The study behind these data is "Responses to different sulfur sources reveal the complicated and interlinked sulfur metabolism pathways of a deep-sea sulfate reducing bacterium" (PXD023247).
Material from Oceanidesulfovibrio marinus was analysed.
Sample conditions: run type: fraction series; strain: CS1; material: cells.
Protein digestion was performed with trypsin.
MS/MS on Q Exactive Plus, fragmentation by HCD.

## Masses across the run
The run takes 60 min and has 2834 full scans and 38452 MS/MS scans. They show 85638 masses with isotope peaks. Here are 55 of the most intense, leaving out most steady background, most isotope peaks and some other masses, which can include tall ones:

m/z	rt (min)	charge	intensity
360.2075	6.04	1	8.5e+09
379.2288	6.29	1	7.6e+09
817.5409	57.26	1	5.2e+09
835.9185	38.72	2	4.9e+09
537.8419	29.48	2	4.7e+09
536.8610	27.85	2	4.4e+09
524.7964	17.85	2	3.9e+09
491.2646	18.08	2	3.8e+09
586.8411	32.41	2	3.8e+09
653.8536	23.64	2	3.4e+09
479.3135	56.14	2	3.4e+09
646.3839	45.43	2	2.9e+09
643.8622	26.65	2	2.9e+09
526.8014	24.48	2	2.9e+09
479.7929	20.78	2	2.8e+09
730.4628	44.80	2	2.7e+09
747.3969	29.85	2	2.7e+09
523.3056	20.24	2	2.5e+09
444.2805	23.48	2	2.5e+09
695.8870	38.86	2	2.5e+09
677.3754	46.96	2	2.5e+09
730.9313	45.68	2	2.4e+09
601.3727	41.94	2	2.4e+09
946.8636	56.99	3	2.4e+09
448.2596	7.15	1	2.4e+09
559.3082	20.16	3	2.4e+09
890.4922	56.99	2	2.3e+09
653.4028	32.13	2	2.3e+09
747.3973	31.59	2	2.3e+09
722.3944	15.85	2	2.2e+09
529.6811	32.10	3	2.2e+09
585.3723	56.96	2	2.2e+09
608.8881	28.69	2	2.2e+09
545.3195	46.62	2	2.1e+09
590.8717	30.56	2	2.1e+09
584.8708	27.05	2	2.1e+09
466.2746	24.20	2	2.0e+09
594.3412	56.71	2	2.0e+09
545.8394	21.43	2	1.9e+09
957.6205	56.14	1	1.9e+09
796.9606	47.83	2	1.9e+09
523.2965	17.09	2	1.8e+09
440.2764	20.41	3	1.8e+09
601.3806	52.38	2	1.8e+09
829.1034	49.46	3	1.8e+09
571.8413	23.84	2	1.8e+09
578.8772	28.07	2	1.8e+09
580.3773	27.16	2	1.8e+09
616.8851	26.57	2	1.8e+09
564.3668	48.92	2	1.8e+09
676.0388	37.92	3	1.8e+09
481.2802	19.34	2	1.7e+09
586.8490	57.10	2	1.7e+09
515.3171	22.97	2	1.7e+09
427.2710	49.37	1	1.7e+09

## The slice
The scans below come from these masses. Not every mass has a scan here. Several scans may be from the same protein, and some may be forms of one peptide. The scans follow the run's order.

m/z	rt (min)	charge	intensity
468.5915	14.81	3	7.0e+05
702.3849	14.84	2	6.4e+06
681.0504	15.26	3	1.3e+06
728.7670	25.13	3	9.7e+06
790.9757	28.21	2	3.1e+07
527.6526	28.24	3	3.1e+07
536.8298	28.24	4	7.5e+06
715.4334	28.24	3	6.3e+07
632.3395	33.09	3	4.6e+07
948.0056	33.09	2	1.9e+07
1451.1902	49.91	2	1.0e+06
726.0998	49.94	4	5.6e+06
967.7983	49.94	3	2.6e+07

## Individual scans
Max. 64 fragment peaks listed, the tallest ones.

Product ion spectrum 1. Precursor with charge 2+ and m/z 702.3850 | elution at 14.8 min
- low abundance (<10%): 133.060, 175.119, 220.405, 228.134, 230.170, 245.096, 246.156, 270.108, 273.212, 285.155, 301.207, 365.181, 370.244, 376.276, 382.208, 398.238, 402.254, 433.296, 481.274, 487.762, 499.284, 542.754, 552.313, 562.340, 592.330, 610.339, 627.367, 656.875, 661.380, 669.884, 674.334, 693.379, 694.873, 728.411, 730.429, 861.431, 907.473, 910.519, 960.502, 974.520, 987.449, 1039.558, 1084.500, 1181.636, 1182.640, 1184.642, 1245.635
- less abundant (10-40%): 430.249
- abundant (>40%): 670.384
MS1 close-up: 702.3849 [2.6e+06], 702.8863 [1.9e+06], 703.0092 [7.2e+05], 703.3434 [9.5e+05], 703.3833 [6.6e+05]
Plausible peptides: {"(tmt)-AEPM(ox)PAEGK(tmt)": 0.99}
Fragment assignments:
mz,ion
376.276,y1
433.296,y2
562.340,y3
730.429,y5
974.520,y7
487.762,y7^2
301.207,b1
430.249,b2
674.334,b4
910.519,y7-64
1039.558,y8-64
610.339,b4-64
907.473,b7-64
273.212,a1
402.254,a2
670.384,prec-64^2
693.379,prec-18^2
230.170,whole tag

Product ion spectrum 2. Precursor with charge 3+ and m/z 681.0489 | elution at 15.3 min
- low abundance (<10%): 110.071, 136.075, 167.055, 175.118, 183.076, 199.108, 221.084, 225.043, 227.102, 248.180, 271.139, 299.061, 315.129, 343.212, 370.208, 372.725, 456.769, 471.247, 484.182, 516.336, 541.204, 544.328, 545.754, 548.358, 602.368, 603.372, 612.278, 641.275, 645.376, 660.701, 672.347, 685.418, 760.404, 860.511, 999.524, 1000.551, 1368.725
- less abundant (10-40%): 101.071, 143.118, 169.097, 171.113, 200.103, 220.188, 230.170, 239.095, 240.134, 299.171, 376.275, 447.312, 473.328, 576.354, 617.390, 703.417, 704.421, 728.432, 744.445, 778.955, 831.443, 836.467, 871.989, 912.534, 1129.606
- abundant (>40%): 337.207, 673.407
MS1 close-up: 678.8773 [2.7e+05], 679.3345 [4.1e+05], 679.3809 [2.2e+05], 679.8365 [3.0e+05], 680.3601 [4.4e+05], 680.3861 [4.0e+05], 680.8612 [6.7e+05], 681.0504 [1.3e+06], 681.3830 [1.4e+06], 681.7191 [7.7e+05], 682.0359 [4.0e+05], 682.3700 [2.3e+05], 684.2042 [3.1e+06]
Plausible peptides: {"VAQADTGK(tmt)EPAAPEAK(tmt)": 0.99}
Fragment assignments:
mz,ion
376.275,y1
447.312,y2
576.354,y3
673.407,y4
337.207,y4^2
744.445,y5
372.725,y5^2
912.534,y7
456.769,y7^2
728.432,y10^2
778.955,y11^2
836.467,y12^2
871.989,y13^2
171.113,b2
299.171,b3
370.208,b4
1000.551,b8
1129.606,b9
1368.725,b12
143.118,a2
169.097,int. PA
199.108,int. EP-28
200.103,int. AQ
227.102,int. EP
240.134,int. PAA
271.139,int. AQA
315.129,int. QAD
516.336,int. TGK(tmt)
544.328,int. GK(tmt)E
645.376,int. TGK(tmt)E
101.071,imm(Q)
230.170,whole tag

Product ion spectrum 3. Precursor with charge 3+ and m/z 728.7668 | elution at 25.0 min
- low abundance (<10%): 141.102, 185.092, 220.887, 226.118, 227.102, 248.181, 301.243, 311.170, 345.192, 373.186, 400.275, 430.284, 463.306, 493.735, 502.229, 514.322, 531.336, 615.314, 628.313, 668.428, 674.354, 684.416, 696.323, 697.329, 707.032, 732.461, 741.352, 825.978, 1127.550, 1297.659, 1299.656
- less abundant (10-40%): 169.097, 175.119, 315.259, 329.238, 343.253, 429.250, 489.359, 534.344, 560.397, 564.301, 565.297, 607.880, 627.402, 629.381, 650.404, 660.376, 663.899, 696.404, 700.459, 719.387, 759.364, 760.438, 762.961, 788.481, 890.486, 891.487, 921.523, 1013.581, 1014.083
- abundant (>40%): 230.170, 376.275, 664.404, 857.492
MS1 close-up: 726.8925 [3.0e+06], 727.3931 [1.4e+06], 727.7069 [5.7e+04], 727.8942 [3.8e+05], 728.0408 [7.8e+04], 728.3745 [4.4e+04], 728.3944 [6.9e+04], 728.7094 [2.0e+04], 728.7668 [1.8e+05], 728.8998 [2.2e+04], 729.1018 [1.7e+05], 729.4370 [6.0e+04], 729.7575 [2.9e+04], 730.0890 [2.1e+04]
Plausible peptides: {"(tmt)-ISTEPAAAK(tmt)PPEASK(tmt)": 0.99}
Fragment assignments:
mz,ion
376.275,y1
463.306,y2
534.344,y3
760.438,y5
857.492,y6
429.250,y6^2
607.880,y7^2
762.961,y11^2
921.523,y14^2
343.253,b1
430.284,b2
531.336,b3
660.376,b4
664.404,b9^2
825.978,b12^2
315.259,a1
141.102,int. PA-28
169.097,int. PA
227.102,int. EP
311.170,int. PAAA
668.428,int. PAAAK(tmt)
230.170,whole tag

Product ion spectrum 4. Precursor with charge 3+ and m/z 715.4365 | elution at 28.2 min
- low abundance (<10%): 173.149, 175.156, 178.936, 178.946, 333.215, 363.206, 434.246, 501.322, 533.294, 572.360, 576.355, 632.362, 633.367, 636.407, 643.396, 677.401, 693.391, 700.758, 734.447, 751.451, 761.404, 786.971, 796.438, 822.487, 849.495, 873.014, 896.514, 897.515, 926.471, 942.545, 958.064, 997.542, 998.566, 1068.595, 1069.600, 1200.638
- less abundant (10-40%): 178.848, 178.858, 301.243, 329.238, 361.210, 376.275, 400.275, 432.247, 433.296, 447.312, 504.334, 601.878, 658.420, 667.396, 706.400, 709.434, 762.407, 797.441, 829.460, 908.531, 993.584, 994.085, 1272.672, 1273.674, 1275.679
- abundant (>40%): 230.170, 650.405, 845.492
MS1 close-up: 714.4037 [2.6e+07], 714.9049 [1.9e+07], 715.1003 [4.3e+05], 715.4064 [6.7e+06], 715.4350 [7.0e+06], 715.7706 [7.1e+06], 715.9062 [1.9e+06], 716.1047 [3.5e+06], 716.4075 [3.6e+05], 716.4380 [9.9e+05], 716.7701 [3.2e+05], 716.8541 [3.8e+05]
Plausible peptides: {"(tmt)-VATAAGEIK(tmt)PATEAK(tmt)": 0.99}
Fragment assignments:
mz,ion
376.275,y1
447.312,y2
576.355,y3
677.401,y4
845.492,y6
601.878,y7^2
658.420,y8^2
751.451,y10^2
786.971,y11^2
822.487,y12^2
873.014,y13^2
908.531,y14^2
329.238,b1
400.275,b2
501.322,b3
572.360,b4
643.396,b5
829.460,b7
942.545,b8
650.405,b9^2
734.447,b11^2
849.495,b13^2
301.243,a1
709.434,prec-18^3
230.170,whole tag

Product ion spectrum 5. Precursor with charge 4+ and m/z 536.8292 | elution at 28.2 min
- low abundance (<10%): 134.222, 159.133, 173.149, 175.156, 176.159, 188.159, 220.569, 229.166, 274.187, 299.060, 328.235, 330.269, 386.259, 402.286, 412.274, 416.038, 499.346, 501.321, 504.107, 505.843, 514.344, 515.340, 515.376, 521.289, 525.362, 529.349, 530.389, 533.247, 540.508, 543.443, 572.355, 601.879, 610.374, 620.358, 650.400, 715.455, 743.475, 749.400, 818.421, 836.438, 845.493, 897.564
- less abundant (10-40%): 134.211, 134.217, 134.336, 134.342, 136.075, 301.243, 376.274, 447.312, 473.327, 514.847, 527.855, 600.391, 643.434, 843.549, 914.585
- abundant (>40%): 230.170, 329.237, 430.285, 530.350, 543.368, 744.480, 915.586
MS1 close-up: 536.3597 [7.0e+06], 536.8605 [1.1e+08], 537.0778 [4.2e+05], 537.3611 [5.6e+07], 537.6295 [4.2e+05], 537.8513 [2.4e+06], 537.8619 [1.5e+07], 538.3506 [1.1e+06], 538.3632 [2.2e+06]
The same neutral mass as scan 4, in a different charge state and at about the same time. Shared peaks include scan 4's b1, b3, b4, b9^2, y1, y2, y6 and y7^2.
Plausible peptides: {"(tmt)-VATAAGEIK(tmt)PATEAK(tmt)": 0.95}
Fragment assignments:
mz,ion
376.274,y1
447.312,y2
845.493,y6
601.879,y7^2
329.237,b1
501.321,b3
572.355,b4
650.400,b9^2
430.285,y2-17
301.243,a1
473.327,a3
600.391,int. EIK(tmt)
230.170,whole tag

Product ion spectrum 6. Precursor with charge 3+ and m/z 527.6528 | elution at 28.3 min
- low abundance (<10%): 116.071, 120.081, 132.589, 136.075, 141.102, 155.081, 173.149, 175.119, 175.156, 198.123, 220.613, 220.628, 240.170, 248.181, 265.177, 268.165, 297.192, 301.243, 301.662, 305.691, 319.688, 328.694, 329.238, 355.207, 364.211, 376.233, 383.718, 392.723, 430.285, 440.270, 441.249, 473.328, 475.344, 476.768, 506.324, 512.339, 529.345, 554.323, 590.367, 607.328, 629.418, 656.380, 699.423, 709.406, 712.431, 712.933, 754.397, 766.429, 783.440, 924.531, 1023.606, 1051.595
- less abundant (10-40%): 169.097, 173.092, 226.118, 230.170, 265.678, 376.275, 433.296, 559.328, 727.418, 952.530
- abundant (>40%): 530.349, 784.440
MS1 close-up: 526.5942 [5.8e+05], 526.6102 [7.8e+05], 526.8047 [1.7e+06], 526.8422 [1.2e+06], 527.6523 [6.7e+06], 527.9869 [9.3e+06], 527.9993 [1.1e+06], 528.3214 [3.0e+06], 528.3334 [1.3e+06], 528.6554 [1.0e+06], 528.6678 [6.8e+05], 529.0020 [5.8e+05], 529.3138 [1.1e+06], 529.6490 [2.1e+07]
Plausible peptides: {"(tmt)-VTEPAGPAVPGK(tmt)": 0.99}
Fragment assignments:
mz,ion
376.275,y1
433.296,y2
530.349,y3
265.678,y3^2
629.418,y4
329.238,b1
430.285,b2
559.328,b3
656.380,b4
727.418,b5
784.440,b6
952.530,b8
1051.595,b9
512.339,y3-18
709.406,b5-18
766.429,b6-18
301.243,a1
699.423,a5
924.531,a8
1023.606,a9
141.102,int. PA-28
155.081,int. GP
169.097,int. PA
226.118,int. PAG
268.165,int. PAV
230.170,whole tag

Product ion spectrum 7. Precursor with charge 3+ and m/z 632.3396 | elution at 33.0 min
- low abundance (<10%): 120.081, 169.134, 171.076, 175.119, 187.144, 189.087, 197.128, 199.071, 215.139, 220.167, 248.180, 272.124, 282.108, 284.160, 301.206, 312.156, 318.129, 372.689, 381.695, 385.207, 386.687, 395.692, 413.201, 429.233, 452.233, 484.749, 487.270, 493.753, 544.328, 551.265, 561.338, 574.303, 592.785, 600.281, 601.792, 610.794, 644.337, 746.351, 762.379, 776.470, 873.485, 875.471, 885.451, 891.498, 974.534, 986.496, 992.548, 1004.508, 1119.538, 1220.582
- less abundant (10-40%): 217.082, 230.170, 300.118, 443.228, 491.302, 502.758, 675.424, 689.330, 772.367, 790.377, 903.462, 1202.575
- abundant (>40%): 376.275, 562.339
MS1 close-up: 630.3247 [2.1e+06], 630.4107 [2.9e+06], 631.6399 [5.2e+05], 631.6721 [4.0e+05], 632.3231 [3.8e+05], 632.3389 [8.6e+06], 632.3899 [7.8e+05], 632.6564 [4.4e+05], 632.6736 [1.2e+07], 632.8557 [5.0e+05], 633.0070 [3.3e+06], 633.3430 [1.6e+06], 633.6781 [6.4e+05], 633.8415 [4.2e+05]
Plausible peptides: {"(tmt)-AADSDTITDTIADK(tmt)": 0.99}
Fragment assignments:
mz,ion
376.275,y1
491.302,y2
562.339,y3
675.424,y4
776.470,y5
891.498,y6
992.548,y7
762.379,y12^2
301.206,b1
487.270,b3
574.303,b4
689.330,b5
790.377,b6
903.462,b7
1004.508,b8
1119.538,b9
1220.582,b10
544.328,y3-18
873.485,y6-18
974.534,y7-18
772.367,b6-18
885.451,b7-18
986.496,b8-18
1202.575,b10-18
875.471,a7
187.144,int. TI-28
189.087,int. DT-28
197.128,int. TI-18
199.071,int. DT-18
215.139,int. TI
217.082,int. DT
300.118,int. TDT-18
318.129,int. TDT
230.170,whole tag

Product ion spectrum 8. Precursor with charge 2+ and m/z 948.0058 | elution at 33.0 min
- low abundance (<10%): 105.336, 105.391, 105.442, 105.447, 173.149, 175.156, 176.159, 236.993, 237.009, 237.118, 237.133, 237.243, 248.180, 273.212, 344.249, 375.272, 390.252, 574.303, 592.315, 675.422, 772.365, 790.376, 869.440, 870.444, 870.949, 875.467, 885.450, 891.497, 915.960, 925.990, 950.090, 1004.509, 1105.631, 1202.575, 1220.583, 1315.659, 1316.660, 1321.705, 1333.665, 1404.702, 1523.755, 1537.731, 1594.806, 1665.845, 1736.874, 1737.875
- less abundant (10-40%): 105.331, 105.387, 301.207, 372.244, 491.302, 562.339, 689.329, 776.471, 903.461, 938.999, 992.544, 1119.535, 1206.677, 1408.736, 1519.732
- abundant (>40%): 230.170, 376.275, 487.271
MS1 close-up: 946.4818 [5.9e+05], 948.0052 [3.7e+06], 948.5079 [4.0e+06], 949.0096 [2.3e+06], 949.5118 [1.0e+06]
The same neutral mass as scan 7, at another charge and at about the same time. Recurring here: that scan's b10, y1, y2, y3, y4, y5, y6 and y7.
Plausible peptides: {"(tmt)-AADSDTITDTIADK(tmt)": 0.99}
Fragment assignments:
mz,ion
376.275,y1
491.302,y2
562.339,y3
675.422,y4
776.471,y5
891.497,y6
992.544,y7
1105.631,y8
1206.677,y9
1321.705,y10
1408.736,y11
1523.755,y12
1594.806,y13
301.207,b1
372.244,b2
487.271,b3
574.303,b4
689.329,b5
790.376,b6
903.461,b7
1004.509,b8
1119.535,b9
1220.583,b10
1333.665,b11
1404.702,b12
1519.732,b13
772.365,b6-18
885.450,b7-18
1202.575,b10-18
1315.659,b11-18
273.212,a1
344.249,a2
875.467,a7
938.999,prec-18^2
230.170,whole tag
1316.660,b11-18 M+1

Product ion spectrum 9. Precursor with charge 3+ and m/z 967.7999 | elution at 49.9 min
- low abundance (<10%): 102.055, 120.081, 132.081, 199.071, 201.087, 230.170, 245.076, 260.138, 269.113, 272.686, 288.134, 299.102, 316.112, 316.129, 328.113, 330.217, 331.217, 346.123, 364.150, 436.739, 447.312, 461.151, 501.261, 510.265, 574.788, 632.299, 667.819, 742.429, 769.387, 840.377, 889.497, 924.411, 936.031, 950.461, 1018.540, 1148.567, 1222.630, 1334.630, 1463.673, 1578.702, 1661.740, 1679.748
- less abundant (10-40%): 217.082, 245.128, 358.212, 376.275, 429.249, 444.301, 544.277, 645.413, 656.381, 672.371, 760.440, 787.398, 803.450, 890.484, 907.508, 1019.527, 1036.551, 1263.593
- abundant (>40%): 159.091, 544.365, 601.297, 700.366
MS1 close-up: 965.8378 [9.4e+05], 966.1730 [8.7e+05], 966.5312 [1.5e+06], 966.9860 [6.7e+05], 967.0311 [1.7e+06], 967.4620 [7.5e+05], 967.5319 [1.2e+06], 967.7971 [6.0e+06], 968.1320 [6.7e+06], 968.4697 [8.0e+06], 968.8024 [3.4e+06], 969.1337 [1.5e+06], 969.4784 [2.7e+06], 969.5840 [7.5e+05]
Plausible peptides: {"(tmt)-TLPDFSEEDAEDTWEFDTPAK(tmt)": 0.99}
Fragment assignments:
mz,ion
376.275,y1
447.312,y2
544.365,y3
272.686,y3^2
645.413,y4
760.440,y5
907.508,y6
1036.551,y7
1222.630,y8
331.217,b1
444.301,b2
656.381,b4
803.450,b5
890.484,b6
1019.527,b7
1148.567,b8
1263.593,b9
1334.630,b10
1463.673,b11
1578.702,b12
1679.748,b13
742.429,y5-18
889.497,y6-18
1018.540,y7-18
510.265,y7-17^2
1661.740,b13-18
199.071,int. SE-18
201.087,int. AE
217.082,int. SE
245.076,int. ED
260.138,int. TW-28
288.134,int. TW
316.112,int. EDA
316.129,int. WE
328.113,int. SEE-18
346.123,int. SEE
364.150,int. FSE
461.151,int. SEED
102.055,imm(E)
120.081,imm(F)
159.091,imm(W)
230.170,whole tag

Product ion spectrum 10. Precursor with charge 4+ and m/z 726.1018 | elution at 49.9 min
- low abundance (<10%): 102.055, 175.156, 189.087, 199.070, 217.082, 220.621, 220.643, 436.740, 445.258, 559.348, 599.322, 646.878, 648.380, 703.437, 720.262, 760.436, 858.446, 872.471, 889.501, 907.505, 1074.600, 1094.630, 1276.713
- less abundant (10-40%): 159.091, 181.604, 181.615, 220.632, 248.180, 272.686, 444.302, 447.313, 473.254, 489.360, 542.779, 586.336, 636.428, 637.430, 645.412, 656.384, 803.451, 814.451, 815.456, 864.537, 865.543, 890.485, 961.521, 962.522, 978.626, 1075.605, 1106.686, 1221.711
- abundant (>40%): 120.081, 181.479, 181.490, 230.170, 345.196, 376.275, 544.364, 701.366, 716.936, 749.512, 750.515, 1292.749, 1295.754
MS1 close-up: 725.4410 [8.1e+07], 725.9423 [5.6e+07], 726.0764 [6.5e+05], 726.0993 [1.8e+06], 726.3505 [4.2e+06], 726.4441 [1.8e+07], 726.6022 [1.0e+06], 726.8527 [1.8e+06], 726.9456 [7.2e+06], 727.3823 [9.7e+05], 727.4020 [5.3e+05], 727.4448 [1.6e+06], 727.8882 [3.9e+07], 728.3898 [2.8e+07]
The same neutral mass as scan 9, in a different charge state and at about the same time. Shared peaks include scan 9's b6, y1, y2, y3, y3^2, y4, y5 and y6.
Plausible peptides: {"(tmt)-TLPDFSEEDAEDTWEFDTPAK(tmt)": 0.99}
Fragment assignments:
mz,ion
376.275,y1
447.313,y2
544.364,y3
272.686,y3^2
645.412,y4
760.436,y5
907.505,y6
444.302,b2
656.384,b4
803.451,b5
890.485,b6
889.501,y6-18
445.258,y6-18^2
872.471,b6-18
102.055,imm(E)
120.081,imm(F)
159.091,imm(W)
230.170,whole tag
Looks chimeric with: (tmt)-DQLDIFLK(tmt) [z=2] - b2 473.254, y2 489.360, b3 586.336, y3 636.428, b4 701.366, y4 749.512, b5 814.451, y5 864.537, b6 961.521, b7 1074.600

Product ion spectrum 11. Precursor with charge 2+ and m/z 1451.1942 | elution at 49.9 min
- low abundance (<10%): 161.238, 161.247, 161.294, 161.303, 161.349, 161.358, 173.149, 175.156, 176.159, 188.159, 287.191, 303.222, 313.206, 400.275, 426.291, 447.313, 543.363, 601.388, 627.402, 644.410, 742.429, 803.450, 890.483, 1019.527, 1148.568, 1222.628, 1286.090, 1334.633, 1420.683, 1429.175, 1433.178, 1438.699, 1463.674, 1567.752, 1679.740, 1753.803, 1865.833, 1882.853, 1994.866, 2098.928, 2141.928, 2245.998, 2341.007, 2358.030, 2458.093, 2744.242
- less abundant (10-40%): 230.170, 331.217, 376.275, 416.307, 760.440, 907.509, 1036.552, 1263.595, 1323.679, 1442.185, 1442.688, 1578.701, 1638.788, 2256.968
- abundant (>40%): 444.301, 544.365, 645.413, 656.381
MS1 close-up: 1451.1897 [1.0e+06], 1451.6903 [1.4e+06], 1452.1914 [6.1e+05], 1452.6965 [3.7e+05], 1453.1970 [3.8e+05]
The same neutral mass as scan 9, in a different charge state and at about the same time. Recurring here: that scan's y1, y2, y3, y4, y5, y6, y7 and y8.
Plausible peptides: {"(tmt)-TLPDFSEEDAEDTWEFDTPAK(tmt)": 0.99}
Fragment assignments:
mz,ion
376.275,y1
447.313,y2
544.365,y3
645.413,y4
760.440,y5
907.509,y6
1036.552,y7
1222.628,y8
1323.679,y9
1438.699,y10
1567.752,y11
1638.788,y12
1753.803,y13
1882.853,y14
2098.928,y16
2245.998,y17
2458.093,y19
1286.090,y20^2
331.217,b1
444.301,b2
656.381,b4
803.450,b5
890.483,b6
1019.527,b7
1148.568,b8
1263.595,b9
1334.633,b10
1463.674,b11
1578.701,b12
1679.740,b13
1865.833,b14
1994.866,b15
2141.928,b16
2256.968,b17
2358.030,b18
627.402,y4-18
742.429,y5-18
1420.683,y10-18
426.291,b2-18
303.222,a1
416.307,a2
1442.185,prec-18^2
1442.688,prec-17^2
230.170,whole tag

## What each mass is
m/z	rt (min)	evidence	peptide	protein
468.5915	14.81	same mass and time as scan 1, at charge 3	(tmt)-AEPM(ox)PAEGK(tmt)	MerR family transcriptional regulator (A0ABX6NA40)
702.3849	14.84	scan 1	(tmt)-AEPM(ox)PAEGK(tmt)	MerR family transcriptional regulator (A0ABX6NA40)
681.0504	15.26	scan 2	VAQADTGK(tmt)EPAAPEAK(tmt)	MerR family transcriptional regulator (A0ABX6NA40)
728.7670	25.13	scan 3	(tmt)-ISTEPAAAK(tmt)PPEASK(tmt)	MerR family transcriptional regulator (A0ABX6NA40)
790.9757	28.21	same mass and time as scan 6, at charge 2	(tmt)-VTEPAGPAVPGK(tmt)	MerR family transcriptional regulator (A0ABX6NA40)
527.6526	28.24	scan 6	(tmt)-VTEPAGPAVPGK(tmt)	MerR family transcriptional regulator (A0ABX6NA40)
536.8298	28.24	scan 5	(tmt)-VATAAGEIK(tmt)PATEAK(tmt)	MerR family transcriptional regulator (A0ABX6NA40)
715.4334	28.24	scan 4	(tmt)-VATAAGEIK(tmt)PATEAK(tmt)	MerR family transcriptional regulator (A0ABX6NA40)
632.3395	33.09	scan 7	(tmt)-AADSDTITDTIADK(tmt)	MerR family transcriptional regulator (A0ABX6NA40)
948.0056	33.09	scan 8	(tmt)-AADSDTITDTIADK(tmt)	MerR family transcriptional regulator (A0ABX6NA40)
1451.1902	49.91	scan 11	(tmt)-TLPDFSEEDAEDTWEFDTPAK(tmt)	MerR family transcriptional regulator (A0ABX6NA40)
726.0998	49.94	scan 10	(tmt)-TLPDFSEEDAEDTWEFDTPAK(tmt)	MerR family transcriptional regulator (A0ABX6NA40)
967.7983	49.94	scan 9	(tmt)-TLPDFSEEDAEDTWEFDTPAK(tmt)	MerR family transcriptional regulator (A0ABX6NA40)

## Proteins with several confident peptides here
- Scans 1, 2, 3, 4, 5, 6, 7, 8, 9, 10 and 11: 7 peptides of MerR family transcriptional regulator (E8L03_00330, A0ABX6NA40). These scans cover residues 697-717, 790-801, 854-868, 904-917, 931-939, 962-977 and 995-1009 of its 1225 residues.